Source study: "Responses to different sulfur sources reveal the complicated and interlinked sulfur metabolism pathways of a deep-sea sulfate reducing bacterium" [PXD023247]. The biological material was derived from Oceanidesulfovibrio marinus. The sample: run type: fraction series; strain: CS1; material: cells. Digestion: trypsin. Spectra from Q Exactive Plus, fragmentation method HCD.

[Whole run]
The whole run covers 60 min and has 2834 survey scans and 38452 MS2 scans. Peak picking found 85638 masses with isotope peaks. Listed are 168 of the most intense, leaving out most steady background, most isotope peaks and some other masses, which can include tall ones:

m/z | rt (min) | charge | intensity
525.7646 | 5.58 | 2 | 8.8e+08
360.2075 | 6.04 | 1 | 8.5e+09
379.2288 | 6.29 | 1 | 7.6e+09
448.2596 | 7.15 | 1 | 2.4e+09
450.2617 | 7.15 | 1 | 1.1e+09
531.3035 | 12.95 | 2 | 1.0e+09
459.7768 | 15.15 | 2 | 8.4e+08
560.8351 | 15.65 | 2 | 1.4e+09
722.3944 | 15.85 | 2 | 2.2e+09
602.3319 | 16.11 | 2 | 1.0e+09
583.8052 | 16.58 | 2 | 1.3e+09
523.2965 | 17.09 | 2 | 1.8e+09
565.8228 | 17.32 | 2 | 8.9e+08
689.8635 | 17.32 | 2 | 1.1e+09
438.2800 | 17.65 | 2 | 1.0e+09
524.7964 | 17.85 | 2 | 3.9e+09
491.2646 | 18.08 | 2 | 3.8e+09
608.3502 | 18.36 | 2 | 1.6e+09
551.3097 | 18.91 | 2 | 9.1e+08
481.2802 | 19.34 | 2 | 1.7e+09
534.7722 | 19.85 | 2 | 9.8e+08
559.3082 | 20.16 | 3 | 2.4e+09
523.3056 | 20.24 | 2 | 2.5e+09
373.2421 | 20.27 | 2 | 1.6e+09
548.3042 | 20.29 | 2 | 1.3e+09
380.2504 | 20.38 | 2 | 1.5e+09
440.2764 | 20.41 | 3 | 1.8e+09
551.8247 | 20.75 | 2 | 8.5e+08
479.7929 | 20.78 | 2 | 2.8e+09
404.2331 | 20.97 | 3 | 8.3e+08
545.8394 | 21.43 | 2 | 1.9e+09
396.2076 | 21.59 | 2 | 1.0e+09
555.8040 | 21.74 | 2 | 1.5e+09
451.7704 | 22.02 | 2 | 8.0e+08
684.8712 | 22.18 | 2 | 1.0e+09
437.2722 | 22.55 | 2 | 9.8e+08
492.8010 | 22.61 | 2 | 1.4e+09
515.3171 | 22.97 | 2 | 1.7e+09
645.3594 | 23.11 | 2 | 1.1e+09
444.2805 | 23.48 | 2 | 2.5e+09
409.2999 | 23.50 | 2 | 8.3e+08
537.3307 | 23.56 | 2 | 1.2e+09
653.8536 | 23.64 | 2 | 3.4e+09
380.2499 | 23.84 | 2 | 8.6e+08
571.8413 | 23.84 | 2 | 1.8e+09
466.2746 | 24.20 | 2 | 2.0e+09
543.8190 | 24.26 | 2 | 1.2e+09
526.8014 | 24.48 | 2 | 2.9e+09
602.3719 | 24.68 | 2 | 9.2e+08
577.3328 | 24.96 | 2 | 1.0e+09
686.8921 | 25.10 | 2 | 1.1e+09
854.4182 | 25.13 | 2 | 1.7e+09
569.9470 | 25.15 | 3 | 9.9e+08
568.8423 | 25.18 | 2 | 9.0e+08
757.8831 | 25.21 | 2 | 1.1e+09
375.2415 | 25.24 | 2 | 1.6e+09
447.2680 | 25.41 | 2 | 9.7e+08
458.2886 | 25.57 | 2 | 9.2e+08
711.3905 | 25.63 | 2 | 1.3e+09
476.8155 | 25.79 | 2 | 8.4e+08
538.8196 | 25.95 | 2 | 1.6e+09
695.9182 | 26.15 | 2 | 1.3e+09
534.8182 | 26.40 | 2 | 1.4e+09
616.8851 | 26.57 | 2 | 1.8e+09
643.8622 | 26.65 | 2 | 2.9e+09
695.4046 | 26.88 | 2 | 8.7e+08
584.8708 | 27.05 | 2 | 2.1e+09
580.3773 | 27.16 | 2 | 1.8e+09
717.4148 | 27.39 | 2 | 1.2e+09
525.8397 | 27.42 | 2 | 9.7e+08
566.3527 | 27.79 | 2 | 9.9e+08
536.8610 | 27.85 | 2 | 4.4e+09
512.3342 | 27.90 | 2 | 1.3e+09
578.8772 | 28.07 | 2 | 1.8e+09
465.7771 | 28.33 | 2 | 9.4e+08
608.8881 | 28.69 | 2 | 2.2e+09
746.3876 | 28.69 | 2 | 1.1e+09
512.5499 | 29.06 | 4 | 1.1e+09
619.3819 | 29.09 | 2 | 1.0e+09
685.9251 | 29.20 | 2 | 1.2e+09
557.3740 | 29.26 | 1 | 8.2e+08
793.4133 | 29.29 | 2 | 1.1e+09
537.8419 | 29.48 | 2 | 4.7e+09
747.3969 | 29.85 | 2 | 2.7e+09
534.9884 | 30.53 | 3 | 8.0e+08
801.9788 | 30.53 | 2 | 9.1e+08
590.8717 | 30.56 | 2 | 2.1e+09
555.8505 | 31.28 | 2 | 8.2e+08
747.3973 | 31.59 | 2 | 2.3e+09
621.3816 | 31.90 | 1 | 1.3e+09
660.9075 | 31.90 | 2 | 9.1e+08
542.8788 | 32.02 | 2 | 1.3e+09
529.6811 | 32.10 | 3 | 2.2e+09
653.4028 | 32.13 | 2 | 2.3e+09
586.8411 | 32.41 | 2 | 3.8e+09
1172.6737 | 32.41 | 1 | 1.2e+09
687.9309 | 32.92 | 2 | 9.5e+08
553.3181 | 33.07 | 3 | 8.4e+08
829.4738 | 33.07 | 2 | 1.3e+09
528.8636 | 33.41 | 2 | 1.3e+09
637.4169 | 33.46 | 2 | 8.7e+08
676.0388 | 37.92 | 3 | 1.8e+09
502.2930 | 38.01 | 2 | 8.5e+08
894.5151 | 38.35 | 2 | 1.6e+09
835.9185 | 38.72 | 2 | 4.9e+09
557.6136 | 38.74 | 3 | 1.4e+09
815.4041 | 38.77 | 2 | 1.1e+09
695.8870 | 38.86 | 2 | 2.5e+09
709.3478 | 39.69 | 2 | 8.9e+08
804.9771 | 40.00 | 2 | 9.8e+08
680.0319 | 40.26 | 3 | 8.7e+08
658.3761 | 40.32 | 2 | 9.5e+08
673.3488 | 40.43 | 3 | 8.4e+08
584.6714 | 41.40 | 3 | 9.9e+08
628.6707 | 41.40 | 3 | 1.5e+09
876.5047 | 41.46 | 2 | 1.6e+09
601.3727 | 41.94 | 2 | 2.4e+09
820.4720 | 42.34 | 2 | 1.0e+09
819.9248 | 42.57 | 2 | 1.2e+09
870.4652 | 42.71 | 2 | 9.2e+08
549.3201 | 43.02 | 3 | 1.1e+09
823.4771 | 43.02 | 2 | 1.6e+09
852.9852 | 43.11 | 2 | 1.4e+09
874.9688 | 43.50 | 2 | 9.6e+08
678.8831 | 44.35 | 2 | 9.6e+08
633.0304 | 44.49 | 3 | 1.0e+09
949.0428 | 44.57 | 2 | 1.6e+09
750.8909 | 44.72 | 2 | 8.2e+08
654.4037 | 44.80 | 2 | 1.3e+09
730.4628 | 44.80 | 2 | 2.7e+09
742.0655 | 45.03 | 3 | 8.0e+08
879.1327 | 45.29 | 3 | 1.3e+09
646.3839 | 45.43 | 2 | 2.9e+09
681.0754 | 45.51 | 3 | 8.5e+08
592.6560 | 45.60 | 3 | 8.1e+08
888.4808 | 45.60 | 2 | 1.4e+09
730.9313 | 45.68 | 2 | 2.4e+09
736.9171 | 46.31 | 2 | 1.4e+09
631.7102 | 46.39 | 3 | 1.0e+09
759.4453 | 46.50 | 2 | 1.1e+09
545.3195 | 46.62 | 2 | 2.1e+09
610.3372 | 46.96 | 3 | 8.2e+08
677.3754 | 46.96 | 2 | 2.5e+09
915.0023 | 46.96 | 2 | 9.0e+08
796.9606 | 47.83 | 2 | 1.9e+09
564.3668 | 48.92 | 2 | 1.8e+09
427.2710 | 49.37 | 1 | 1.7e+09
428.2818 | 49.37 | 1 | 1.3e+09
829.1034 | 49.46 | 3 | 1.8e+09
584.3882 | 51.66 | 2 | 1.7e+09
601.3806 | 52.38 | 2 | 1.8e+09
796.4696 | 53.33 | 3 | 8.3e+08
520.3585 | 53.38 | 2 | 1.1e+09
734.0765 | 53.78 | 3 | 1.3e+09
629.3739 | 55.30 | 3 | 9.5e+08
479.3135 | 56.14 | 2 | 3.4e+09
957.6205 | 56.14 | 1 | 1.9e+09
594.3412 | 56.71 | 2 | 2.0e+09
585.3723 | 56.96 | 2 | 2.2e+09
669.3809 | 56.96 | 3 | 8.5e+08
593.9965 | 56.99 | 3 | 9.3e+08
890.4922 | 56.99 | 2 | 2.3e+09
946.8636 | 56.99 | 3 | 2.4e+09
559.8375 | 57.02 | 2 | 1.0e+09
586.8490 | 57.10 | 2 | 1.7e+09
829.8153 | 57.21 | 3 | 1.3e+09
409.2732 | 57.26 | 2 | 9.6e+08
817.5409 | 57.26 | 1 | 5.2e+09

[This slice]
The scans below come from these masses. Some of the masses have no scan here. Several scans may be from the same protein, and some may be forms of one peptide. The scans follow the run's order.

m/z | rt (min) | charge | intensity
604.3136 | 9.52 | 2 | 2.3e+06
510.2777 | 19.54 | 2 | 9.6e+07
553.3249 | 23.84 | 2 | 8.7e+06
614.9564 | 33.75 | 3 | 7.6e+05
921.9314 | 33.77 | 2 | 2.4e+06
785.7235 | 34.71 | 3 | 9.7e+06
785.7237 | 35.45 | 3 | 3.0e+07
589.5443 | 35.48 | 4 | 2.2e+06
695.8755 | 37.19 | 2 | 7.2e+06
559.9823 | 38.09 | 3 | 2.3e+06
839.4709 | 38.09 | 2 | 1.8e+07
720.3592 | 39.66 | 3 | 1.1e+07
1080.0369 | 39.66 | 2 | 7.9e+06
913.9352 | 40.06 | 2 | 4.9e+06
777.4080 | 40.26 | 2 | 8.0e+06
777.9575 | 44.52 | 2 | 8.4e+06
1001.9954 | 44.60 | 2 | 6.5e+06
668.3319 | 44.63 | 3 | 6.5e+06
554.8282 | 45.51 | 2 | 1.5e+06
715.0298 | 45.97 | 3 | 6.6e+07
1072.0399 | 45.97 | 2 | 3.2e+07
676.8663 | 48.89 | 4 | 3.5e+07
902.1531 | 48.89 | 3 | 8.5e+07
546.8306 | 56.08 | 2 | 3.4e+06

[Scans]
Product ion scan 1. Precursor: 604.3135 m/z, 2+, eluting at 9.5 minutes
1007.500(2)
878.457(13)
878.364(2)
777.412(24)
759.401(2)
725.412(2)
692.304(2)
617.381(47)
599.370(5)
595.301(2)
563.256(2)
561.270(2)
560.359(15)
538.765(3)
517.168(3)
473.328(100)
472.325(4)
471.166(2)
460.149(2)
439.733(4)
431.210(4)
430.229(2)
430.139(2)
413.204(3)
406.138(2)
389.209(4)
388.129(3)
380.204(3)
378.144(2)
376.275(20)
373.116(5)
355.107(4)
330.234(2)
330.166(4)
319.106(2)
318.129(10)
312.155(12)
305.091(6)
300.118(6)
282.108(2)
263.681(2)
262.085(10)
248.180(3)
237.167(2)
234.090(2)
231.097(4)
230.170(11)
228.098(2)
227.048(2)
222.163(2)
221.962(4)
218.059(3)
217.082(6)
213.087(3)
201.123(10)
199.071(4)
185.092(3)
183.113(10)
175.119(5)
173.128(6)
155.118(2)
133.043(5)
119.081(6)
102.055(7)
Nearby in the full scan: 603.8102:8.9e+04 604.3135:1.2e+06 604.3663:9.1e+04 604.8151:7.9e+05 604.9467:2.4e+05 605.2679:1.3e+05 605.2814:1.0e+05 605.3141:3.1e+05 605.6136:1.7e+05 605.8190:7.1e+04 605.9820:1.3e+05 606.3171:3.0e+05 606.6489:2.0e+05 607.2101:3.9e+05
Assignment: LSETC[+57.0215]GSPK[+229.1629]
Reliability: almost certain
Other possibilities: none in contention
Protein: Type IV pilus assembly protein PilM (DQK91_13395, A0A6P1ZGK6)
Peak assignments: 102.06 [Imm-E], 133.04 [Imm-C(cam)], 173.13 [a2], 183.11 [b2-H2O], 185.09 [internal SP], 199.07 [internal SE-H2O], 201.12 [b2], 213.09 [internal ET-H2O], 217.08 [internal SE], 218.06 [internal C[+57.0215]G], 230.17 [whole tag], 231.10 [internal ET], 234.09 [internal TC[+57.0215]-CO], 262.09 [internal TC[+57.0215]], 300.12 [internal SET-H2O], 305.09 [internal C[+57.0215]GS], 312.16 [b3-H2O], 318.13 [internal SET], 319.11 [internal TC[+57.0215]G], 330.17 [b3], 376.28 [y1], 380.20 [y5-H2O^2], 389.21 [y5^2], 406.14 [internal TC[+57.0215]GS], 413.20 [b4-H2O], 431.21 [b4], 439.73 [y6^2], 473.33 [y2], 538.77 [y8-H2O^2], 560.36 [y3], 595.30 [p-H2O^2], 599.37 [y4-H2O], 617.38 [y4], 759.40 [y5-H2O], 777.41 [y5], 878.46 [y6], 1007.50 [y7]

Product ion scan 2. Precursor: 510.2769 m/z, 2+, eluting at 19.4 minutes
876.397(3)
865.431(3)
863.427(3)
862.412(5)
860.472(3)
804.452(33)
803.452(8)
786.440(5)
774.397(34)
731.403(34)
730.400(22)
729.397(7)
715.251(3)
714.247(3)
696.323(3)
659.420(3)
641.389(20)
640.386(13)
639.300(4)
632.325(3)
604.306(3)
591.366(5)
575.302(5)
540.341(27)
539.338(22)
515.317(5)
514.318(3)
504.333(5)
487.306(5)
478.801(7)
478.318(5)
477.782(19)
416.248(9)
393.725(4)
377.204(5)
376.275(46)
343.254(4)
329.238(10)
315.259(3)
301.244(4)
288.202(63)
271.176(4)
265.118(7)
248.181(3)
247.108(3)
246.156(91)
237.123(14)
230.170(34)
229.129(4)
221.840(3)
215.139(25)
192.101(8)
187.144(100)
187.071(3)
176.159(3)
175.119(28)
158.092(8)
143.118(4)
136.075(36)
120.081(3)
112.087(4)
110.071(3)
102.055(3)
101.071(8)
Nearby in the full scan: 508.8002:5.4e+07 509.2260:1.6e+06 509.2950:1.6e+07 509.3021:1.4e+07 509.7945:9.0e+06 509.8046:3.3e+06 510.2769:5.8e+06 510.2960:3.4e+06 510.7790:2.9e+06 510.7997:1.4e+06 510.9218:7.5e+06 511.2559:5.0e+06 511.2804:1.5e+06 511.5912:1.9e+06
Assignment: [+229.1629]-WVGSDAR
Reliability: about even
Other possibilities: none in contention
Protein: Type IV pilus assembly protein PilM (DQK91_13395, A0A6P1ZGK6), if the peptide is right
Peak assignments: 112.09 [Imm-R-NH3], 158.09 [y1-NH3], 175.12 [y1], 229.13 [y2-NH3], 230.17 [whole tag], 246.16 [y2], 416.25 [b1], 515.32 [b2], 604.31 [y6], 774.40 [b5]

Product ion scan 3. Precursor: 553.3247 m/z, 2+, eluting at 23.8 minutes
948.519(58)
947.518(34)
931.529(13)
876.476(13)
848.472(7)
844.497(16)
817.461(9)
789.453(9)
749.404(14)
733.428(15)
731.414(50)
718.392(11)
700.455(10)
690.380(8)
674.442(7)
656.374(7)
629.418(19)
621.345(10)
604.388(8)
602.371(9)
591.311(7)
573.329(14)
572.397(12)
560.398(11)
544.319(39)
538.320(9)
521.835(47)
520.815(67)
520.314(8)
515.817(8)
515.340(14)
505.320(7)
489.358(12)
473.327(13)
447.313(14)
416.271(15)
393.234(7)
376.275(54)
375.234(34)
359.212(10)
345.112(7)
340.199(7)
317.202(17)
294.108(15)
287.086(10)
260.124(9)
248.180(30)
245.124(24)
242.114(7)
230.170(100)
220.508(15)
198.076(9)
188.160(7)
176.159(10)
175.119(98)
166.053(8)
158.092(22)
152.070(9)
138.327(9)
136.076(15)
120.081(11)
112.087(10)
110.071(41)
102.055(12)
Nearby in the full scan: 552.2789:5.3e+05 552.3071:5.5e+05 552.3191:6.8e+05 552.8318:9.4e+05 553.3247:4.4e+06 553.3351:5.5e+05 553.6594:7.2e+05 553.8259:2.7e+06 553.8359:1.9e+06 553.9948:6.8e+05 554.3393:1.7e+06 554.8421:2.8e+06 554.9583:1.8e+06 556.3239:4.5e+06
Assignment: [+229.1629]-SVVSELSR
Reliability: almost certain
Other possibilities: none in contention
Protein: Type IV pilus assembly protein PilM (DQK91_13395, A0A6P1ZGK6)
Peak assignments: 102.06 [Imm-E], 112.09 [Imm-R-NH3], 158.09 [y1-NH3], 175.12 [y1], 230.17 [whole tag], 245.12 [y2-NH3], 317.20 [b1], 375.23 [y3], 416.27 [b2], 515.34 [b3], 544.32 [p-H2O^2], 591.31 [y5], 602.37 [b4], 690.38 [y6], 731.41 [b5], 789.45 [y7], 844.50 [b6], 931.53 [b7]

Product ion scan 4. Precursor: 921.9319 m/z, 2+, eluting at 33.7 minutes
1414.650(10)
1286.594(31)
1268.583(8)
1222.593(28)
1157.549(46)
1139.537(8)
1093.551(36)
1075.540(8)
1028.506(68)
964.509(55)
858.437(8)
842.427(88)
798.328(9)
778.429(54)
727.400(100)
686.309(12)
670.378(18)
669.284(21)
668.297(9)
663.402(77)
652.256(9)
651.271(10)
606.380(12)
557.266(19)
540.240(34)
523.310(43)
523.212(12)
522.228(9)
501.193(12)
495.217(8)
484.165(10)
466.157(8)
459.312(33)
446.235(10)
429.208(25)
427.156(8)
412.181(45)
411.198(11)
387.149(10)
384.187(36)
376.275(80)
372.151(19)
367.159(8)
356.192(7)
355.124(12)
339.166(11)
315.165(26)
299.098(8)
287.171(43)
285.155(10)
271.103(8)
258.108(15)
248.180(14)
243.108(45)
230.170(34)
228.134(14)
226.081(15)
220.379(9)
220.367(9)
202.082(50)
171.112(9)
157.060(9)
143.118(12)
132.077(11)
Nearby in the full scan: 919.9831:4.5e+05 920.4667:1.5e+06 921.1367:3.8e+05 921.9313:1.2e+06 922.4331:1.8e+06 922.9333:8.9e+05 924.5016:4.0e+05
Assignment: SGGLNQEEWDGFM[+15.9949]K[+229.1629]
Reliability: almost certain
Other possibilities: none in contention
Protein: Calcium-binding protein (DQK91_13615, A0A6P1ZFR4)
Peak assignments: 143.12 [internal GL-CO], 171.11 [internal GL], 202.08 [b3], 228.13 [internal LN], 230.17 [whole tag], 243.11 [internal NQ], 258.11 [internal QE], 285.16 [internal GLN], 287.17 [a4], 315.17 [b4], 356.19 [internal LNQ], 372.15 [internal NQE], 376.28 [y1], 387.15 [internal QEE], 411.20 [b5-H2O], 412.18 [b5-NH3], 429.21 [b5], 459.31 [y2-CH4SO], 501.19 [internal NQEE], 523.31 [y2], 540.24 [b6-NH3], 557.27 [b6], 606.38 [y3-CH4SO], 663.40 [y4-CH4SO], 668.30 [b7-H2O], 669.28 [b7-NH3], 670.38 [y3], 686.31 [b7], 727.40 [y4], 778.43 [y5-CH4SO], 798.33 [b8-NH3], 842.43 [y5], 964.51 [y6-CH4SO], 1028.51 [y6], 1093.55 [y7-CH4SO], 1139.54 [y7-H2O], 1157.55 [y7], 1222.59 [y8-CH4SO], 1268.58 [y8-H2O], 1286.59 [y8], 1414.65 [y9]

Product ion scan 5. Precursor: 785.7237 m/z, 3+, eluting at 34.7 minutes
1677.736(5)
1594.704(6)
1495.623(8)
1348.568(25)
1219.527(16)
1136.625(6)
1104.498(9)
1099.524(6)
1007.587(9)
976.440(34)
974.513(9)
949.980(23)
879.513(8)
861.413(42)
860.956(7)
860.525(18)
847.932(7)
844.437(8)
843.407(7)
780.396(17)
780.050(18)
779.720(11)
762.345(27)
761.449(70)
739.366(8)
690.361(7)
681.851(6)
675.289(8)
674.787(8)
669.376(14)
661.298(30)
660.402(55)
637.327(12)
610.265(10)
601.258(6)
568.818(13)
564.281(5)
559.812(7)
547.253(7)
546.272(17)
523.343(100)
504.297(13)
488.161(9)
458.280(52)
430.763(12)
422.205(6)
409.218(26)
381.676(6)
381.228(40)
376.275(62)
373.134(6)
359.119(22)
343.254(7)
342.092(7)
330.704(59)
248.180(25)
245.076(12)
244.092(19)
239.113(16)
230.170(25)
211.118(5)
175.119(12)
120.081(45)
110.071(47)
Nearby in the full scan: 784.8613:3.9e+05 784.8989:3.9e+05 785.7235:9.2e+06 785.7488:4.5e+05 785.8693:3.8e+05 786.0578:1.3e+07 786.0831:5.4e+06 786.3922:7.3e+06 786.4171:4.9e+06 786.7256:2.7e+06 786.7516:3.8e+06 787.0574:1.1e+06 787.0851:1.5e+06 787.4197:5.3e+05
Assignment: [+229.1629]-NSDN[+0.9840]TVDQDEFVTHFK[+229.1629]
Reliability: about even
Other possibilities: [+229.1629]-N[+0.9840]SDNTVDQDEFVTHFK[+229.1629] (about even)
The fragments leave the site open.
Protein: Calcium-binding protein (DQK91_13615, A0A6P1ZFR4)
Peak assignments (best match): 110.07 [Imm-H], 120.08 [Imm-F], 211.12 [internal TH-CO], 230.17 [whole tag], 239.11 [internal TH], 244.09 [internal DQ], 245.08 [internal DE], 330.70 [y3^2], 359.12 [internal DQD], 373.13 [internal QDE], 376.28 [y1], 381.23 [y4^2], 430.76 [y5^2], 488.16 [internal DQDE], 504.30 [y6^2], 523.34 [y2], 546.27 [b3], 559.81 [y7-H2O^2], 568.82 [y7^2], 660.40 [y3], 661.30 [b4], 681.85 [y9-NH3^2], 690.36 [y9^2], 739.37 [y10-NH3^2], 761.45 [y4], 762.35 [b5], 779.72 [p-H2O^3], 780.05 [p-NH3^3], 843.41 [b6-H2O], 847.93 [y12^2], 860.53 [y5], 861.41 [b6], 976.44 [b7], 1007.59 [y6], 1104.50 [b8], 1136.63 [y7], 1219.53 [b9], 1348.57 [b10], 1594.70 [b12], 1677.74 [b13-H2O]

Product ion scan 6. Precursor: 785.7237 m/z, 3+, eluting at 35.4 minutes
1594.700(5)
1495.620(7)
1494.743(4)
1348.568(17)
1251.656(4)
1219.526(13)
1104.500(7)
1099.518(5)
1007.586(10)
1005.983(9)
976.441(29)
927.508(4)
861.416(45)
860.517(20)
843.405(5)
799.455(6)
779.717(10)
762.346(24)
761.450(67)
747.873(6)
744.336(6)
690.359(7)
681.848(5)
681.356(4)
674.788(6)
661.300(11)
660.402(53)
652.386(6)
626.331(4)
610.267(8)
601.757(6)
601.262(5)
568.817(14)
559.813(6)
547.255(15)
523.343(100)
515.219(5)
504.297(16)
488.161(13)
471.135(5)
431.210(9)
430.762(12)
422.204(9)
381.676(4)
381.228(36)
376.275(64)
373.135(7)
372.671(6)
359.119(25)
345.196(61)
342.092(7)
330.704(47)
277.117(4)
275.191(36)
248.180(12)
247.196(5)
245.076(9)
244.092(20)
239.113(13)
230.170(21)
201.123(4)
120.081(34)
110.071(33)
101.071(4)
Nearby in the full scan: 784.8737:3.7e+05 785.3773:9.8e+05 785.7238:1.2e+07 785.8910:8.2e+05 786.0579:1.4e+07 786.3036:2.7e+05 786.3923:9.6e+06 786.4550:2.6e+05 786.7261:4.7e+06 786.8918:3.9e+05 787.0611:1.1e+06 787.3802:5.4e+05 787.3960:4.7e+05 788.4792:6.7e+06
Assignment: [+229.1629]-N[+0.9840]SDNTVDQDEFVTHFK[+229.1629]
Reliability: almost certain
Other possibilities: none in contention
Protein: Calcium-binding protein (DQK91_13615, A0A6P1ZFR4)
Peak assignments: 101.07 [Imm-Q], 110.07 [Imm-H], 120.08 [Imm-F], 201.12 [internal TV], 230.17 [whole tag], 239.11 [internal TH], 244.09 [internal DQ], 245.08 [internal DE], 277.12 [internal EF], 330.70 [y3^2], 345.20 [b1], 359.12 [internal DQD], 373.14 [internal QDE], 376.28 [y1], 381.23 [y4^2], 430.76 [y5^2], 488.16 [internal DQDE], 504.30 [y6^2], 523.34 [y2], 547.26 [b3], 559.81 [y7-H2O^2], 568.82 [y7^2], 626.33 [y8^2], 660.40 [y3], 661.30 [b4], 681.36 [y9-H2O^2], 681.85 [y9-NH3^2], 690.36 [y9^2], 744.34 [b5-H2O], 747.87 [y10^2], 761.45 [y4], 762.35 [b5], 779.72 [p-H2O^3], 843.41 [b6-H2O], 860.52 [y5], 861.42 [b6], 976.44 [b7], 1005.98 [y15^2], 1007.59 [y6], 1104.50 [b8], 1219.53 [b9], 1251.66 [y8], 1348.57 [b10], 1494.74 [y10], 1594.70 [b12]

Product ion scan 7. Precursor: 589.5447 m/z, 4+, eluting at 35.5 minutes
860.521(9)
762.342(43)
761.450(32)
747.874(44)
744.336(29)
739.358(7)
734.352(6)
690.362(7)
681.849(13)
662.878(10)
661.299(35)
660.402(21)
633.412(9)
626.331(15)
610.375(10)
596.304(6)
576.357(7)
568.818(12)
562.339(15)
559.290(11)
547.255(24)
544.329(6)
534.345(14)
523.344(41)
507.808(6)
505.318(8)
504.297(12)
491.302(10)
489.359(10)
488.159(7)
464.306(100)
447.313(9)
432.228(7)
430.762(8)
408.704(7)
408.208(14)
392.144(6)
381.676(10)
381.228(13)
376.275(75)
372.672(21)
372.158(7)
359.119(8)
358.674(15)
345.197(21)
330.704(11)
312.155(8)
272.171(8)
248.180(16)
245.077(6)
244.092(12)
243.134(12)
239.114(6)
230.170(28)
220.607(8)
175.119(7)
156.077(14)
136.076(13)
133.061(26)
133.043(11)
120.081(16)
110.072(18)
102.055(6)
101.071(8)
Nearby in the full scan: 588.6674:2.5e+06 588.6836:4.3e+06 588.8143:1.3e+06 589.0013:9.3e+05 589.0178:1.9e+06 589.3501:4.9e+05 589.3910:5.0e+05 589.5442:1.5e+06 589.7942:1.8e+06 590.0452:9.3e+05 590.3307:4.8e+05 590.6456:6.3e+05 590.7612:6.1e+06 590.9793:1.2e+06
Same neutral mass as scan 6, at another charge and at about the same time. Recurring here: that scan's y4^2, y5, y5^2, y6^2, y7^2, y8^2, y9^2 and y10^2.
Assignment: [+229.1629]-N[+0.9840]SDNTVDQDEFVTHFK[+229.1629]
Reliability: almost certain
Other possibilities: none in contention
Protein: Calcium-binding protein (DQK91_13615, A0A6P1ZFR4)
Peak assignments: 101.07 [Imm-Q], 102.06 [Imm-E], 110.07 [Imm-H], 120.08 [Imm-F], 230.17 [whole tag], 239.11 [internal TH], 244.09 [internal DQ], 245.08 [internal DE], 330.70 [y3^2], 345.20 [b1], 359.12 [internal DQD], 376.28 [y1], 381.23 [y4^2], 392.14 [internal DEF], 430.76 [y5^2], 432.23 [b2], 488.16 [internal DQDE], 504.30 [y6^2], 523.34 [y2], 547.26 [b3], 568.82 [y7^2], 626.33 [y8^2], 660.40 [y3], 661.30 [b4], 681.85 [y9-NH3^2], 690.36 [y9^2], 734.35 [a5], 739.36 [y10-NH3^2], 744.34 [b5-H2O], 747.87 [y10^2], 761.45 [y4], 762.34 [b5], 860.52 [y5]

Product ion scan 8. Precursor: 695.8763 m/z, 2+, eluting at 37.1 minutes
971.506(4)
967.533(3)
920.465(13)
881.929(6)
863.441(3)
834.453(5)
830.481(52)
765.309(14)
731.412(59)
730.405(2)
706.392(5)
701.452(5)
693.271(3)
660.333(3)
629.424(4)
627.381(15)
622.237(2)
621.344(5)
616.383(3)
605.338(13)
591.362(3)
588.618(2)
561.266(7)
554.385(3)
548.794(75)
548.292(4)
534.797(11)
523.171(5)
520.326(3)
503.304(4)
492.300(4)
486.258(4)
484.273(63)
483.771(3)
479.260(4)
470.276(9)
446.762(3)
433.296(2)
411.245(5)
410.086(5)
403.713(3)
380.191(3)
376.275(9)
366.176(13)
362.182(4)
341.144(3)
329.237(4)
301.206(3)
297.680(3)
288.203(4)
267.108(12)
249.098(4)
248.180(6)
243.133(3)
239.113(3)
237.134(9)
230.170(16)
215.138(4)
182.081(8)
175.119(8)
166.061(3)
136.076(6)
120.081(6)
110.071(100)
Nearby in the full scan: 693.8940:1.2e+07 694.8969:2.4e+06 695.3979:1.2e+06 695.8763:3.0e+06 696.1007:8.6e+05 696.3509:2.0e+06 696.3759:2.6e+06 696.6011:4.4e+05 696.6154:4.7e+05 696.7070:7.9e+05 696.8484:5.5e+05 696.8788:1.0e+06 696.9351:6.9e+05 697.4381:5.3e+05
Assignment: [+229.1629]-ATTLDVHELY
Reliability: almost certain
Other possibilities: none in contention
Protein: CBS domain-containing protein (DQK91_10005, A0A6P1ZHV5)
Peak assignments: 110.07 [Imm-H], 136.08 [Imm-Y], 182.08 [y1], 215.14 [internal TL], 230.17 [whole tag], 237.13 [internal VH], 239.11 [internal HE-CO], 243.13 [internal EL], 249.10 [internal HE-H2O], 267.11 [internal HE], 301.21 [b1], 362.18 [internal HEL-H2O], 366.18 [internal VHE], 380.19 [internal HEL], 479.26 [internal VHEL], 484.27 [b7^2], 503.30 [b3], 548.79 [b8^2], 561.27 [y4], 605.34 [b9^2], 616.38 [b4], 660.33 [y5], 731.41 [b5], 830.48 [b6], 967.53 [b7]

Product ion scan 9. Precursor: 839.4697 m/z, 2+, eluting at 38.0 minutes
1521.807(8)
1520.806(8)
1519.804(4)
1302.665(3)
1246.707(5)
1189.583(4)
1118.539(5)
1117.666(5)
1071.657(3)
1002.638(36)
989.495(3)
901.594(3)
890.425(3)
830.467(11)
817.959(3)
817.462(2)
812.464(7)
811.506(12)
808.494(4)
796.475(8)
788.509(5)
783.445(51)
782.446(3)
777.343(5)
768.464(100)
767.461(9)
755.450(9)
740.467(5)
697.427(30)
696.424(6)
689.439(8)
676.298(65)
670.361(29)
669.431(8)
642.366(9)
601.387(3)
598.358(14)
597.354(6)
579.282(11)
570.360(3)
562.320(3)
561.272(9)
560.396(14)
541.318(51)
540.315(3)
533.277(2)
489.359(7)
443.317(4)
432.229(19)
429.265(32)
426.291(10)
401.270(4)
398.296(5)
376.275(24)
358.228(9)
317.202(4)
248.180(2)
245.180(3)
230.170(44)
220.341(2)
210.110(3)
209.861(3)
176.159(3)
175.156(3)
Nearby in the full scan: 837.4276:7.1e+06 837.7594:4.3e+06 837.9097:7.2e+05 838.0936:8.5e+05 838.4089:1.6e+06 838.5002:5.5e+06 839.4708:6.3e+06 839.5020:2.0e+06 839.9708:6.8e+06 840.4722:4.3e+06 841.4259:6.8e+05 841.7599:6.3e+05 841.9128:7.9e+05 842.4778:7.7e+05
Assignment: [+229.1629]-SDEN[+0.9840]TIVEALK[+229.1629]
Reliability: almost certain
Other possibilities: none in contention
Protein: CBS domain-containing protein (DQK91_10005, A0A6P1ZHV5)
Peak assignments: 230.17 [whole tag], 317.20 [b1], 376.28 [y1], 432.23 [b2], 489.36 [y2], 533.28 [a3], 560.40 [y3], 561.27 [b3], 676.30 [b4], 689.44 [y4], 777.34 [b5], 788.51 [y5], 830.47 [p-H2O^2], 890.43 [b6], 901.59 [y6], 989.50 [b7], 1002.64 [y7], 1117.67 [y8], 1118.54 [b8], 1189.58 [b9], 1246.71 [y9], 1302.67 [b10]

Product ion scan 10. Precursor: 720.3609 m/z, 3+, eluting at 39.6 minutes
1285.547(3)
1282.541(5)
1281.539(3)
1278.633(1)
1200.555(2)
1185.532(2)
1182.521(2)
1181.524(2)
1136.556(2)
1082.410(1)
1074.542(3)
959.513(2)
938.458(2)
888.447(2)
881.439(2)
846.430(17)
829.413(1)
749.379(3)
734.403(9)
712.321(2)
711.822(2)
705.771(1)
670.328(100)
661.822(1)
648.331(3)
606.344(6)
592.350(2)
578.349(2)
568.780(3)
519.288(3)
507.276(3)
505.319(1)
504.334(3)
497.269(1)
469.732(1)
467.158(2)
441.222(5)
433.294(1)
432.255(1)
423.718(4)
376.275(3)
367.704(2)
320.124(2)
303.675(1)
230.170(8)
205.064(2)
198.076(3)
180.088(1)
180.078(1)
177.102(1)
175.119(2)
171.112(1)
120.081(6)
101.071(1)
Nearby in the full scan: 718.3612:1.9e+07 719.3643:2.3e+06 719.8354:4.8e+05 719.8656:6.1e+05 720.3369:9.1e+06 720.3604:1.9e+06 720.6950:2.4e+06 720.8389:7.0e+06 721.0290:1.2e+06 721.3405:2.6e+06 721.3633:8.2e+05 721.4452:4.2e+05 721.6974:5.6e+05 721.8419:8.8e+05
Assignment: [+229.1629]-YGGVQM[+15.9949]GFDLPTESGSLR
Reliability: almost certain
Other possibilities: none in contention
Protein: CBS domain-containing protein (DQK91_10005, A0A6P1ZHV5)
Peak assignments: 101.07 [Imm-Q], 120.08 [Imm-F], 175.12 [y1], 230.17 [whole tag], 320.12 [internal GFD], 423.72 [y8^2], 432.26 [y4], 467.16 [internal M[+15.9949]GFD], 507.28 [b3], 519.29 [y5], 578.35 [a4], 606.34 [b4], 648.33 [y6], 734.40 [b5], 749.38 [y7], 846.43 [y8], 881.44 [b6], 938.46 [b7], 959.51 [y9], 1074.54 [y10], 1136.56 [b9-CH4SO], 1200.56 [b9], 1278.63 [y12]

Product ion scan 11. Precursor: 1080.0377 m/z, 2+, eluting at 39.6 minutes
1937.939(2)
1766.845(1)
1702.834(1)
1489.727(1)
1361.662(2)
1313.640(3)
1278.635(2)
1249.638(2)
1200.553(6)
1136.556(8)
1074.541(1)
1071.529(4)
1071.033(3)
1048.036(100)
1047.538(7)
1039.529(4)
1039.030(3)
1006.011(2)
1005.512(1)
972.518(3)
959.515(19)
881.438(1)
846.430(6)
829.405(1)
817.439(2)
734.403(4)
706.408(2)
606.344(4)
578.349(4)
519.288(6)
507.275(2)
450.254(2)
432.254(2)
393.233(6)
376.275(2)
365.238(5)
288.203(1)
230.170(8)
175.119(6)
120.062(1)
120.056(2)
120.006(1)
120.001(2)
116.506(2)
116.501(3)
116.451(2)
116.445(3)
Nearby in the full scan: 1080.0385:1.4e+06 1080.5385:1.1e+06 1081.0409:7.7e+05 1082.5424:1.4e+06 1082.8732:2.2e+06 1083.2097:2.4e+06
Same neutral mass as scan 10, at another charge and at about the same time. The peaks in common include scan 10's b9, y1, y4, y5, y8, y9, y10 and y12.
Assignment: [+229.1629]-YGGVQM[+15.9949]GFDLPTESGSLR
Reliability: almost certain
Other possibilities: none in contention
Protein: CBS domain-containing protein (DQK91_10005, A0A6P1ZHV5)
Peak assignments: 175.12 [y1], 230.17 [whole tag], 288.20 [y2], 365.24 [a1], 393.23 [b1], 432.25 [y4], 450.25 [b2], 507.28 [b3], 519.29 [y5], 578.35 [a4], 606.34 [b4], 706.41 [a5], 734.40 [b5], 817.44 [b6-CH4SO], 829.41 [y8-NH3], 846.43 [y8], 881.44 [b6], 959.52 [y9], 1048.04 [p-CH4SO^2], 1071.03 [p-H2O^2], 1071.53 [p-NH3^2], 1074.54 [y10], 1136.56 [b9-CH4SO], 1200.55 [b9], 1249.64 [b10-CH4SO], 1278.64 [y12], 1313.64 [b10], 1361.66 [y13-CH4SO], 1489.73 [y14-CH4SO], 1702.83 [y17-CH4SO], 1766.85 [y17]

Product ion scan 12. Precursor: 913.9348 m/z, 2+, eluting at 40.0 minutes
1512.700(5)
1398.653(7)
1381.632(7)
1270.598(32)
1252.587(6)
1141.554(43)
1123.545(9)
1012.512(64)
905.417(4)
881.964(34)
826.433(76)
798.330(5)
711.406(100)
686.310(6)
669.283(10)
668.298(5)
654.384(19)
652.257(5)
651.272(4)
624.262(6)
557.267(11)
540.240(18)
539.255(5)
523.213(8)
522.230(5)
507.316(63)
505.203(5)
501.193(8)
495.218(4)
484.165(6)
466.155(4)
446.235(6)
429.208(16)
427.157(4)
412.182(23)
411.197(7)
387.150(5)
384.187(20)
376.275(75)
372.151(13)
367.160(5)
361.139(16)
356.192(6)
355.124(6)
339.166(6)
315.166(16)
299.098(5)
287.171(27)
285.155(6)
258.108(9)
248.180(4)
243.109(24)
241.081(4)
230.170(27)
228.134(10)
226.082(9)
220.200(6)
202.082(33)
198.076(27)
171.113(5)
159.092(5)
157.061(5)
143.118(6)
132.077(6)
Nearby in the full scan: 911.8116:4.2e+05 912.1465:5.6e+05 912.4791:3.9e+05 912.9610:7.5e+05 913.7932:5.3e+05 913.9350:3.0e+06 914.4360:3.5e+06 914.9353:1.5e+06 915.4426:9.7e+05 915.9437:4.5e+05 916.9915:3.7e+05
Compared with scan 4, this peptide measures about 15.99 Da lighter. The peaks in common include that scan's b3, b4, b5, b6, b7 and y1. Moved by the same mass: scan 4's y2 to 507.32, y3 to 654.38, y4 to 711.41, y5 to 826.43, y6 to 1012.51.
Assignment: SGGLNQEEWDGFMK[+229.1629]
Reliability: almost certain
Other possibilities: none in contention
Protein: Calcium-binding protein (DQK91_13615, A0A6P1ZFR4)
Peak assignments: 143.12 [internal GL-CO], 159.09 [Imm-W], 171.11 [internal GL], 202.08 [b3], 228.13 [internal LN], 230.17 [whole tag], 243.11 [internal NQ], 258.11 [internal QE], 285.16 [internal GLN], 287.17 [a4], 315.17 [b4], 356.19 [internal LNQ], 372.15 [internal NQE], 376.28 [y1], 387.15 [internal QEE], 411.20 [b5-H2O], 412.18 [b5-NH3], 429.21 [b5], 501.19 [internal NQEE], 507.32 [y2], 539.26 [b6-H2O], 540.24 [b6-NH3], 557.27 [b6], 654.38 [y3], 668.30 [b7-H2O], 669.28 [b7-NH3], 686.31 [b7], 711.41 [y4], 798.33 [b8-NH3], 826.43 [y5], 905.42 [p-NH3^2], 1012.51 [y6], 1123.55 [y7-H2O], 1141.55 [y7], 1252.59 [y8-H2O], 1270.60 [y8], 1381.63 [y9-NH3], 1398.65 [y9], 1512.70 [y10]

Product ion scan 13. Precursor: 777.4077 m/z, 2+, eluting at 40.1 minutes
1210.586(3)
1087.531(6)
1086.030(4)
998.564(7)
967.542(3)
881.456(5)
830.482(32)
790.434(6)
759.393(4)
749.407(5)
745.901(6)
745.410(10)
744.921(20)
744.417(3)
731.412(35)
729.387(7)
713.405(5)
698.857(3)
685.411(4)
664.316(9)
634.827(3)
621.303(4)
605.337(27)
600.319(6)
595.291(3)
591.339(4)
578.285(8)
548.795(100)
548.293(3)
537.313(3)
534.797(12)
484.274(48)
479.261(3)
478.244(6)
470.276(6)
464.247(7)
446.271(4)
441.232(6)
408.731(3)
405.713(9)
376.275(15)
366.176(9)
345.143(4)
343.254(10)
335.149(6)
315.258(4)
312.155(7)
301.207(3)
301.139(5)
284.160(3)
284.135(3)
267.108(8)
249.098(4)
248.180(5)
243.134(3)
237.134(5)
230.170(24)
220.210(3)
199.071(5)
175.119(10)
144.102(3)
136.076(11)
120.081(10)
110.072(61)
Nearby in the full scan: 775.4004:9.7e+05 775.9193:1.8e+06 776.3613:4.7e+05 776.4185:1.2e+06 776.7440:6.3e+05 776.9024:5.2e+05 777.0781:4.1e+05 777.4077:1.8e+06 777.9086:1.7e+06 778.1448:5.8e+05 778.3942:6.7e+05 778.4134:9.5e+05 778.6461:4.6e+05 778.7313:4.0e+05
Compared with scan 8, the neutral mass is about 163.06 Da heavier. Recurring here: scan 8's b1, b5, b6, b7, b7^2, b8^2 and b9^2. Moved by the same mass: scan 8's y1 to 345.14 (y2 here).
Assignment: [+229.1629]-ATTLDVHELYY
Reliability: highly likely
Other possibilities: none in contention
Protein: CBS domain-containing protein (DQK91_10005, A0A6P1ZHV5)
Peak assignments: 110.07 [Imm-H], 136.08 [Imm-Y], 230.17 [whole tag], 237.13 [internal VH], 243.13 [internal EL], 249.10 [internal HE-H2O], 267.11 [internal HE], 301.21 [b1], 345.14 [y2], 366.18 [internal VHE], 479.26 [internal VHEL], 484.27 [b7^2], 548.80 [b8^2], 605.34 [b9^2], 713.41 [b5-H2O], 731.41 [b5], 830.48 [b6], 967.54 [b7]

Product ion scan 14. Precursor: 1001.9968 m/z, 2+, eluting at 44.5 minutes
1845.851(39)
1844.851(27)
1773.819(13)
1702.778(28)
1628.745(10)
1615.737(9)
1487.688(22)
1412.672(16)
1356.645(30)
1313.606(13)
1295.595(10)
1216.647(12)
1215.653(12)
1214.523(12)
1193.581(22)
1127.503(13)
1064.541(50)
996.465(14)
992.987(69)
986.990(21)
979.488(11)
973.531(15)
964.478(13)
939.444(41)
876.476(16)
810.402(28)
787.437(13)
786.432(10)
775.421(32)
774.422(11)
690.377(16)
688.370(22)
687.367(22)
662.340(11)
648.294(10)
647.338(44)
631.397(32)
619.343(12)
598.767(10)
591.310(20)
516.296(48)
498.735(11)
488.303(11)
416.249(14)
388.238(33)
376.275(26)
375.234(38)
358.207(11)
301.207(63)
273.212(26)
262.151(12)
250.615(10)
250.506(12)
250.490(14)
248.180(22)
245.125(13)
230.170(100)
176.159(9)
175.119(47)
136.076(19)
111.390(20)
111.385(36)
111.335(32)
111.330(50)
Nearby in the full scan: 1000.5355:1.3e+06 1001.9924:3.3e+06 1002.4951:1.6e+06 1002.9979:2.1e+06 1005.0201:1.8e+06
Compared with scan 3, the neutral mass is about 897.34 Da heavier. Recurring here: scan 3's y1, y3, y5 and y6. Shifted by that mass: scan 3's b2 to 1313.61 (b10 here), b3 to 1412.67 (b11 here), b5 to 1628.75 (b13 here).
Assignment: [+229.1629]-ASQMYEGMSVVSELSR
Reliability: almost certain
Other possibilities: none in contention
Protein: Type IV pilus assembly protein PilM (DQK91_13395, A0A6P1ZGK6)
Peak assignments: 136.08 [Imm-Y], 175.12 [y1], 230.17 [whole tag], 245.13 [y2-NH3], 262.15 [y2], 273.21 [a1], 301.21 [b1], 358.21 [y3-NH3], 375.23 [y3], 388.24 [b2], 488.30 [a3], 516.30 [b3], 591.31 [y5], 619.34 [a4], 647.34 [b4], 690.38 [y6], 810.40 [b5], 876.48 [y8], 939.44 [b6], 992.99 [p-H2O^2], 996.47 [b7], 1064.54 [y10], 1127.50 [b8], 1193.58 [y11], 1295.60 [b10-H2O], 1313.61 [b10], 1356.65 [y12], 1412.67 [b11], 1487.69 [y13], 1615.74 [y14], 1628.75 [b13], 1702.78 [y15]

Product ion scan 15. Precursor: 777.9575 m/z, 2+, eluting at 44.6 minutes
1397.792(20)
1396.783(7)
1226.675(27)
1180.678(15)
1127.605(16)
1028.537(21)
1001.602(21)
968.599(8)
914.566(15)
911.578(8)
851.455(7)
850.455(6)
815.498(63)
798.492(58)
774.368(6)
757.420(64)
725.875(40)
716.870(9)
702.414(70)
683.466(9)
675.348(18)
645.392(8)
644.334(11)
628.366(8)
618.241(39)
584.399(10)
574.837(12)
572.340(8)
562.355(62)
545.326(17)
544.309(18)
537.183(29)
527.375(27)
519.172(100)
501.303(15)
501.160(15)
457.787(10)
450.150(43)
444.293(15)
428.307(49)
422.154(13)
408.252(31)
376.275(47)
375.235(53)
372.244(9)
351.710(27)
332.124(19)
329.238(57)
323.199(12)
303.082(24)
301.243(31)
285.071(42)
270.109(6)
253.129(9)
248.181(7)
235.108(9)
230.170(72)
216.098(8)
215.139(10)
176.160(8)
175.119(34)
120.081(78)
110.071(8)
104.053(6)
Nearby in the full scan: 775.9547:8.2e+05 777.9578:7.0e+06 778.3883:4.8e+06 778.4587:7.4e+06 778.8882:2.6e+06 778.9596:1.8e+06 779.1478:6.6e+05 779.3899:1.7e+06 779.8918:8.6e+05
Assignment: [+229.1629]-VVVGVDIGPDSLR
Reliability: almost certain
Other possibilities: none in contention
Protein: Type IV pilus assembly protein PilM (DQK91_13395, A0A6P1ZGK6)
Peak assignments: 175.12 [y1], 230.17 [whole tag], 270.11 [internal GPD], 301.24 [a1], 329.24 [b1], 375.24 [y3], 428.31 [b2], 527.38 [b3], 584.40 [b4], 644.33 [y6], 683.47 [b5], 757.42 [y7], 798.49 [b6], 911.58 [b7], 968.60 [b8], 1028.54 [y10], 1127.61 [y11], 1180.68 [b10], 1226.68 [y12]

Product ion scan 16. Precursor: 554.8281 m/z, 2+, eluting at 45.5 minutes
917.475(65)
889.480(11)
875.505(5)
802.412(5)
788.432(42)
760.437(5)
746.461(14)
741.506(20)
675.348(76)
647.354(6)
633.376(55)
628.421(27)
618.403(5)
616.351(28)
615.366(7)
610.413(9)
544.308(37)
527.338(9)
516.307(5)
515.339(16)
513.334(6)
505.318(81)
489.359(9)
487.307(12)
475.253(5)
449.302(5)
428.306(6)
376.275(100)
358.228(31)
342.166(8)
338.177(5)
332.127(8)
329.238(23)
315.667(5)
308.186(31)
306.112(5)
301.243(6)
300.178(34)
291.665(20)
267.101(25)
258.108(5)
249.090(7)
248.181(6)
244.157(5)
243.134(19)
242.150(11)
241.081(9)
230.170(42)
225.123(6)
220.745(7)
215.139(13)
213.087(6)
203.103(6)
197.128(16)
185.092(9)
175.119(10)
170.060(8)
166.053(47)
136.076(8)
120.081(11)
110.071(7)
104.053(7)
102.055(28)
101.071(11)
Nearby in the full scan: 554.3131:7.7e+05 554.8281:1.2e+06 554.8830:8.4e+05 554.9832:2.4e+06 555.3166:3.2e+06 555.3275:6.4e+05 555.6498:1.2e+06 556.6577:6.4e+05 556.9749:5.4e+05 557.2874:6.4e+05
Assignment: [+229.1629]-VVSILTTM[+15.9949]
Reliability: almost certain
Other possibilities: none in contention
Protein: CBS domain-containing protein (DQK91_10005, A0A6P1ZHV5)
Peak assignments: 102.06 [y1-CH4SO], 104.05 [Imm-M], 166.05 [y1], 203.10 [y2-CH4SO], 230.17 [whole tag], 249.09 [y2-H2O], 267.10 [y2], 301.24 [a1], 329.24 [b1], 428.31 [b2], 515.34 [b3], 610.41 [b4-H2O], 628.42 [b4], 741.51 [b5]

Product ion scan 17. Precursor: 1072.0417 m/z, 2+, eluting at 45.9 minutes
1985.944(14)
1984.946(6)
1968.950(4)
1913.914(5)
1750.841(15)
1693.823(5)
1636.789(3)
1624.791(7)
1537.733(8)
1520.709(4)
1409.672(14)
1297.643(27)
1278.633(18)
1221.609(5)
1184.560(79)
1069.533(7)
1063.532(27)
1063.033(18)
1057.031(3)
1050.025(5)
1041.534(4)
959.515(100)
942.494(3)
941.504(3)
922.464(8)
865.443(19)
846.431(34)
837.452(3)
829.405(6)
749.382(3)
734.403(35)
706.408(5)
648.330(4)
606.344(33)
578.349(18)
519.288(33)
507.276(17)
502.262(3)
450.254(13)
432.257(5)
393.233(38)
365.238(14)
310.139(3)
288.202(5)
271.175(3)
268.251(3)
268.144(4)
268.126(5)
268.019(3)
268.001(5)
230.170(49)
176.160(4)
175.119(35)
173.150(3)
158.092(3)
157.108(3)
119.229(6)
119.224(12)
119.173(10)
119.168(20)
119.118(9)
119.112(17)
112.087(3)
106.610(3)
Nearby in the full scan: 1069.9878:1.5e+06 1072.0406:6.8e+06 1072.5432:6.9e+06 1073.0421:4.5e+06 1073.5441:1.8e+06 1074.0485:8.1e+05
Compared with scan 11, the neutral mass is about 15.99 Da lighter. The peaks in common include scan 11's b5, y1, y2, y4, y5, y8, y9 and y12. Shifted by that mass: scan 11's b6 to 865.44, b9 to 1184.56, b10 to 1297.64, y17 to 1750.84.
Assignment: [+229.1629]-YGGVQMGFDLPTESGSLR
Reliability: almost certain
Other possibilities: none in contention
Protein: CBS domain-containing protein (DQK91_10005, A0A6P1ZHV5)
Peak assignments: 112.09 [Imm-R-NH3], 157.11 [y1-H2O], 158.09 [y1-NH3], 175.12 [y1], 230.17 [whole tag], 271.18 [y2-NH3], 288.20 [y2], 365.24 [a1], 393.23 [b1], 432.26 [y4], 450.25 [b2], 502.26 [y5-NH3], 507.28 [b3], 519.29 [y5], 578.35 [a4], 606.34 [b4], 648.33 [y6], 706.41 [a5], 734.40 [b5], 749.38 [y7], 829.41 [y8-NH3], 837.45 [a6], 846.43 [y8], 865.44 [b6], 922.46 [b7], 941.50 [y9-H2O], 942.49 [y9-NH3], 959.52 [y9], 1041.53 [a8], 1063.03 [p-H2O^2], 1063.53 [p-NH3^2], 1069.53 [b8], 1184.56 [b9], 1221.61 [y11], 1278.63 [y12], 1297.64 [b10], 1409.67 [y13], 1520.71 [y14-NH3], 1537.73 [y14], 1624.79 [b13], 1636.79 [y15], 1693.82 [y16], 1750.84 [y17], 1968.95 [b17]

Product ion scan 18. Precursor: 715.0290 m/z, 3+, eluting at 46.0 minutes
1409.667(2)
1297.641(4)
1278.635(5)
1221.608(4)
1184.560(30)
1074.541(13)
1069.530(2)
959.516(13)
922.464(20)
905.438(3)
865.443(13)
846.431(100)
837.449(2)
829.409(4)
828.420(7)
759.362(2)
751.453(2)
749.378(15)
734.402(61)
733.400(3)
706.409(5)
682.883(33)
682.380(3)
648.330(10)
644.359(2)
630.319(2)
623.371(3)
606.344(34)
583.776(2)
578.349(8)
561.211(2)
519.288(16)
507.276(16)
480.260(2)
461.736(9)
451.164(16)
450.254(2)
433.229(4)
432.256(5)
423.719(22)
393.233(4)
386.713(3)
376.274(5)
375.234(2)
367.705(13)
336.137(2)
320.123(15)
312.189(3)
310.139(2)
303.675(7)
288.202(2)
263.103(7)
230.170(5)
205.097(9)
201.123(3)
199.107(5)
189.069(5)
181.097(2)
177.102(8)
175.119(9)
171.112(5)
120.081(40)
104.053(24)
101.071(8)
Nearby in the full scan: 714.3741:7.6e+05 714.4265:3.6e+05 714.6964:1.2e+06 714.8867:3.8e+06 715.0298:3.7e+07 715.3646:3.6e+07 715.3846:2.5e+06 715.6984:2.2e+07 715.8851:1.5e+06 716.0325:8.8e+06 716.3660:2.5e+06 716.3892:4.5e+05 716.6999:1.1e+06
The same neutral mass as scan 17, at another charge and at about the same time. The peaks in common include scan 17's y5, y6, y7, y8, y9, y11, y12 and y13.
Assignment: [+229.1629]-YGGVQMGFDLPTESGSLR
Reliability: almost certain
Other possibilities: none in contention
Protein: CBS domain-containing protein (DQK91_10005, A0A6P1ZHV5)
Peak assignments: 101.07 [Imm-Q], 104.05 [Imm-M], 120.08 [Imm-F], 171.11 [internal PT-CO], 175.12 [y1], 177.10 [internal GF-CO], 181.10 [internal PT-H2O], 189.07 [internal MG], 199.11 [internal PT], 201.12 [internal SL], 205.10 [internal GF], 230.17 [whole tag], 263.10 [internal FD], 288.20 [y2], 312.19 [internal LPT], 320.12 [internal GFD], 336.14 [internal MGF], 375.23 [y3], 393.23 [b1], 423.72 [y8^2], 432.26 [y4], 450.25 [b2], 451.16 [internal MGFD], 480.26 [y9^2], 507.28 [b3], 519.29 [y5], 578.35 [a4], 606.34 [b4], 630.32 [y6-H2O], 648.33 [y6], 706.41 [a5], 734.40 [b5], 749.38 [y7], 828.42 [y8-H2O], 829.41 [y8-NH3], 837.45 [a6], 846.43 [y8], 865.44 [b6], 905.44 [b7-NH3], 922.46 [b7], 959.52 [y9], 1069.53 [b8], 1074.54 [y10], 1184.56 [b9], 1221.61 [y11], 1278.64 [y12], 1297.64 [b10], 1409.67 [y13]

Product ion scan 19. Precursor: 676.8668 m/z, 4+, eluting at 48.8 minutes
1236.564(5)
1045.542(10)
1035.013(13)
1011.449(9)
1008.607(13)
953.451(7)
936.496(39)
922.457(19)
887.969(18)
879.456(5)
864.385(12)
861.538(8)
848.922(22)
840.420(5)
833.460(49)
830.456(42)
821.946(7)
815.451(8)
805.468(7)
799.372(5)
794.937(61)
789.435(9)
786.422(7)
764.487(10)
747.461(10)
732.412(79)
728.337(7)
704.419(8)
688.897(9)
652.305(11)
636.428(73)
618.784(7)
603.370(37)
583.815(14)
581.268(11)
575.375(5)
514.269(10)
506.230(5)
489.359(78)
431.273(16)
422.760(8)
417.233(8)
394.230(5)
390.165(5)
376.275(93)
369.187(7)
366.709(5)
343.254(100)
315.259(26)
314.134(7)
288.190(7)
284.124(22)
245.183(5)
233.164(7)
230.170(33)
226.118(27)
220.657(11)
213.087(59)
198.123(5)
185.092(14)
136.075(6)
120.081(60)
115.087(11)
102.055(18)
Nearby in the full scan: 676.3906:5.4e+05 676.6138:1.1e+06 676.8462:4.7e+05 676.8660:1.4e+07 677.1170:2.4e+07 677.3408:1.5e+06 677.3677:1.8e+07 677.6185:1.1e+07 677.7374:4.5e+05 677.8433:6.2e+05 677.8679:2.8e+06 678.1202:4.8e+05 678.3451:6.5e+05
Assignment: [+229.1629]-IPYETPDAPDRPDFPQFLK[+229.1629]
Reliability: almost certain
Other possibilities: none in contention
Protein: Type IV pilus assembly protein PilM (DQK91_13395, A0A6P1ZGK6)
Peak assignments: 102.06 [Imm-E], 120.08 [Imm-F], 136.08 [Imm-Y], 185.09 [internal PD-CO], 198.12 [internal PQ-CO], 213.09 [internal PD], 226.12 [internal PQ], 230.17 [whole tag], 245.18 [y2^2], 284.12 [internal PDA], 314.13 [internal TPD], 315.26 [a1], 343.25 [b1], 369.19 [internal PDR], 376.28 [y1], 390.17 [internal PYE], 422.76 [y5-NH3^2], 431.27 [y5^2], 489.36 [y2], 575.38 [a3], 581.27 [internal PDRPD], 603.37 [b3], 636.43 [y3], 652.31 [internal PDAPDR], 688.90 [y9^2], 704.42 [a4], 728.34 [internal PDRPDF], 732.41 [b4], 747.46 [y4-NH3], 764.49 [y4], 786.42 [y11-NH3^2], 794.94 [y11^2], 805.47 [a5], 815.45 [b5-H2O], 821.95 [y12-NH3^2], 830.46 [y12^2], 833.46 [b5], 848.92 [b13^2], 861.54 [y5], 879.46 [y13-NH3^2], 887.97 [y13^2], 922.46 [b14^2], 936.50 [y14^2], 1008.61 [y6], 1035.01 [b16^2], 1045.54 [b7]

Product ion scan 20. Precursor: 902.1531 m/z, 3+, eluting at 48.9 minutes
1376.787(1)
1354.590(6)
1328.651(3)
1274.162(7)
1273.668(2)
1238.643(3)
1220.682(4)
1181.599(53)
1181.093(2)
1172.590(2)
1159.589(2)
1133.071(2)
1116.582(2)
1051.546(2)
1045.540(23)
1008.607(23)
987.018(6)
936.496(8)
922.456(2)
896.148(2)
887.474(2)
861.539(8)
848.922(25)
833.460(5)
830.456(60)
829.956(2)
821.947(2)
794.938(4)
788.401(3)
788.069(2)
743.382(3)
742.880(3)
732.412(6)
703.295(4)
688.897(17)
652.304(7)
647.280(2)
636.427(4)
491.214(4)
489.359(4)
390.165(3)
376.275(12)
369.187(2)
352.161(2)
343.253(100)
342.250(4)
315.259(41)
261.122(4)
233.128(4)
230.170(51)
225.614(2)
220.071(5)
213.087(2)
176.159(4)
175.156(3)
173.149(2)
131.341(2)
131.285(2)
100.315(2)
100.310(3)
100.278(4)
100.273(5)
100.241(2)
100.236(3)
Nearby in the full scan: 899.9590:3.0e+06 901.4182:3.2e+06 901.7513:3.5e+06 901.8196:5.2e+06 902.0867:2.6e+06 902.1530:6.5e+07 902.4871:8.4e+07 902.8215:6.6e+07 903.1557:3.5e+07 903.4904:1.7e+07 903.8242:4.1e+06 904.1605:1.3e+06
The same neutral mass as scan 19, at another charge and at about the same time. Recurring here: that scan's y2, y3, y5, y6, y9^2, y11^2, y12^2 and y14^2.
Assignment: [+229.1629]-IPYETPDAPDRPDFPQFLK[+229.1629]
Reliability: almost certain
Other possibilities: none in contention
Protein: Type IV pilus assembly protein PilM (DQK91_13395, A0A6P1ZGK6)
Peak assignments: 213.09 [internal PD], 230.17 [whole tag], 233.13 [internal PY-CO], 261.12 [internal PY], 315.26 [a1], 343.25 [b1], 369.19 [internal PDR], 376.28 [y1], 390.17 [internal PYE], 489.36 [y2], 491.21 [internal PYET], 636.43 [y3], 652.30 [internal PDAPDR], 688.90 [y9^2], 703.30 [internal PYETPD], 732.41 [b4], 742.88 [b11^2], 743.38 [b11^2 iso1], 788.07 [y18^3], 788.40 [y18^3 iso1], 794.94 [y11^2], 821.95 [y12-NH3^2], 830.46 [y12^2], 833.46 [b5], 848.92 [b13^2], 861.54 [y5], 896.15 [p-H2O^3], 922.46 [b14^2], 936.50 [y14^2], 987.02 [y15^2], 1008.61 [y6], 1045.54 [b7], 1051.55 [y16^2], 1116.58 [b8], 1133.07 [y17^2], 1172.59 [y18-H2O^2], 1181.60 [y18^2], 1220.68 [y8], 1328.65 [b10], 1376.79 [y9]

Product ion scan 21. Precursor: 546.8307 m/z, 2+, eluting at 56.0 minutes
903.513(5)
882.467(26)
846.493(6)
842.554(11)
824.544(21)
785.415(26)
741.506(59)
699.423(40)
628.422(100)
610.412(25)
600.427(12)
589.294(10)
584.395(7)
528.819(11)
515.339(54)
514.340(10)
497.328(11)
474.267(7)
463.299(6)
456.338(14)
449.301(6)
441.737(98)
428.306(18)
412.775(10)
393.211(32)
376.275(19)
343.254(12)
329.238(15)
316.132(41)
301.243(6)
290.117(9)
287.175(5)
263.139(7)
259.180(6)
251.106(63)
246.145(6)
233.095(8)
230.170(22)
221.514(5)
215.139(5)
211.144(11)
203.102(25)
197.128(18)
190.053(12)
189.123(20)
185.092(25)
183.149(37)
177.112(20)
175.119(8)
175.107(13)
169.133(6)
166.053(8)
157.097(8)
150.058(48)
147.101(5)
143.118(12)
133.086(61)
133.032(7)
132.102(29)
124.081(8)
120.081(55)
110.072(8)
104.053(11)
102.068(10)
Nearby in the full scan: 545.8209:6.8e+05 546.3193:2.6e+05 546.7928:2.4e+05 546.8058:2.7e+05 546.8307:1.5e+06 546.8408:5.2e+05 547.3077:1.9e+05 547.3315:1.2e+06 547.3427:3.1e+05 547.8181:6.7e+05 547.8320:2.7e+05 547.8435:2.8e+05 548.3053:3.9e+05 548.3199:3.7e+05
Compared with scan 16, the neutral mass is about 15.99 Da lighter. Recurring here: that scan's b1, b2, b3, b4 and b5. Moved by the same mass: that scan's y1 to 150.06, y2 to 251.11.
Assignment: [+229.1629]-VVSILTTM
Reliability: almost certain
Other possibilities: none in contention
Protein: CBS domain-containing protein (DQK91_10005, A0A6P1ZHV5)
Peak assignments: 104.05 [Imm-M], 150.06 [y1], 230.17 [whole tag], 233.10 [y2-H2O], 251.11 [y2], 301.24 [a1], 329.24 [b1], 428.31 [b2], 497.33 [b3-H2O], 515.34 [b3], 600.43 [a4], 610.41 [b4-H2O], 628.42 [b4], 741.51 [b5], 824.54 [b6-H2O], 842.55 [b6]

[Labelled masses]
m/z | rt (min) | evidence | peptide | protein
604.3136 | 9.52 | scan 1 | LSETC[+57.0215]GSPK[+229.1629] | Type IV pilus assembly protein PilM (A0A6P1ZGK6)
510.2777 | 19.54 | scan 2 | [+229.1629]-WVGSDAR (uncertain) | Type IV pilus assembly protein PilM (A0A6P1ZGK6), if the peptide is right
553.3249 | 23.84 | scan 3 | [+229.1629]-SVVSELSR | Type IV pilus assembly protein PilM (A0A6P1ZGK6)
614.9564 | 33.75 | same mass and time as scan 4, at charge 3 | SGGLNQEEWDGFM[+15.9949]K[+229.1629] | Calcium-binding protein (A0A6P1ZFR4)
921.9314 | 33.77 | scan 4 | SGGLNQEEWDGFM[+15.9949]K[+229.1629] | Calcium-binding protein (A0A6P1ZFR4)
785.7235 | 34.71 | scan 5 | [+229.1629]-NSDN[+0.9840]TVDQDEFVTHFK[+229.1629] (site uncertain) | Calcium-binding protein (A0A6P1ZFR4)
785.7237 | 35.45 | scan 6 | [+229.1629]-N[+0.9840]SDNTVDQDEFVTHFK[+229.1629] | Calcium-binding protein (A0A6P1ZFR4)
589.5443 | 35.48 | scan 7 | [+229.1629]-N[+0.9840]SDNTVDQDEFVTHFK[+229.1629] | Calcium-binding protein (A0A6P1ZFR4)
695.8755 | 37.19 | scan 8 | [+229.1629]-ATTLDVHELY | CBS domain-containing protein (A0A6P1ZHV5)
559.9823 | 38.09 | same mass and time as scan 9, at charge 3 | [+229.1629]-SDEN[+0.9840]TIVEALK[+229.1629] | CBS domain-containing protein (A0A6P1ZHV5)
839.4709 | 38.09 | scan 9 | [+229.1629]-SDEN[+0.9840]TIVEALK[+229.1629] | CBS domain-containing protein (A0A6P1ZHV5)
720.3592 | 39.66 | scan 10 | [+229.1629]-YGGVQM[+15.9949]GFDLPTESGSLR | CBS domain-containing protein (A0A6P1ZHV5)
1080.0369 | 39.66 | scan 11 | [+229.1629]-YGGVQM[+15.9949]GFDLPTESGSLR | CBS domain-containing protein (A0A6P1ZHV5)
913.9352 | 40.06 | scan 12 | SGGLNQEEWDGFMK[+229.1629] | Calcium-binding protein (A0A6P1ZFR4)
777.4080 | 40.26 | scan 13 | [+229.1629]-ATTLDVHELYY | CBS domain-containing protein (A0A6P1ZHV5)
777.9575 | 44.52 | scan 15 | [+229.1629]-VVVGVDIGPDSLR | Type IV pilus assembly protein PilM (A0A6P1ZGK6)
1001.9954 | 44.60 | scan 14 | [+229.1629]-ASQMYEGMSVVSELSR | Type IV pilus assembly protein PilM (A0A6P1ZGK6)
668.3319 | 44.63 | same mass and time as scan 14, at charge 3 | [+229.1629]-ASQMYEGMSVVSELSR | Type IV pilus assembly protein PilM (A0A6P1ZGK6)
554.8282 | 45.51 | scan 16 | [+229.1629]-VVSILTTM[+15.9949] | CBS domain-containing protein (A0A6P1ZHV5)
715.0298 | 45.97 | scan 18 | [+229.1629]-YGGVQMGFDLPTESGSLR | CBS domain-containing protein (A0A6P1ZHV5)
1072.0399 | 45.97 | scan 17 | [+229.1629]-YGGVQMGFDLPTESGSLR | CBS domain-containing protein (A0A6P1ZHV5)
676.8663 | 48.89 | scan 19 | [+229.1629]-IPYETPDAPDRPDFPQFLK[+229.1629] | Type IV pilus assembly protein PilM (A0A6P1ZGK6)
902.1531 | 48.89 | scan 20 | [+229.1629]-IPYETPDAPDRPDFPQFLK[+229.1629] | Type IV pilus assembly protein PilM (A0A6P1ZGK6)
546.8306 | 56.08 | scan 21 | [+229.1629]-VVSILTTM | CBS domain-containing protein (A0A6P1ZHV5)

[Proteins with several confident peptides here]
- Scans 1, 3, 14, 15, 19 and 20: 5 peptides of Type IV pilus assembly protein PilM (DQK91_13395, A0A6P1ZGK6). These scans cover residues 65-77, 96-114, 117-125 and 530-545 of its 649 residues. Scan 2 may belong here too.
- Scans 4, 5, 6, 7 and 12: 2 peptides of Calcium-binding protein (DQK91_13615, A0A6P1ZFR4). These scans cover residues 42-57 and 74-87 of its 131 residues.
- Scans 8, 9, 10, 11, 13, 16, 17, 18 and 21: 5 peptides of CBS domain-containing protein (DQK91_10005, A0A6P1ZHV5). These scans cover residues 61-71, 140-157, 170-177 and 197-207 of its 224 residues.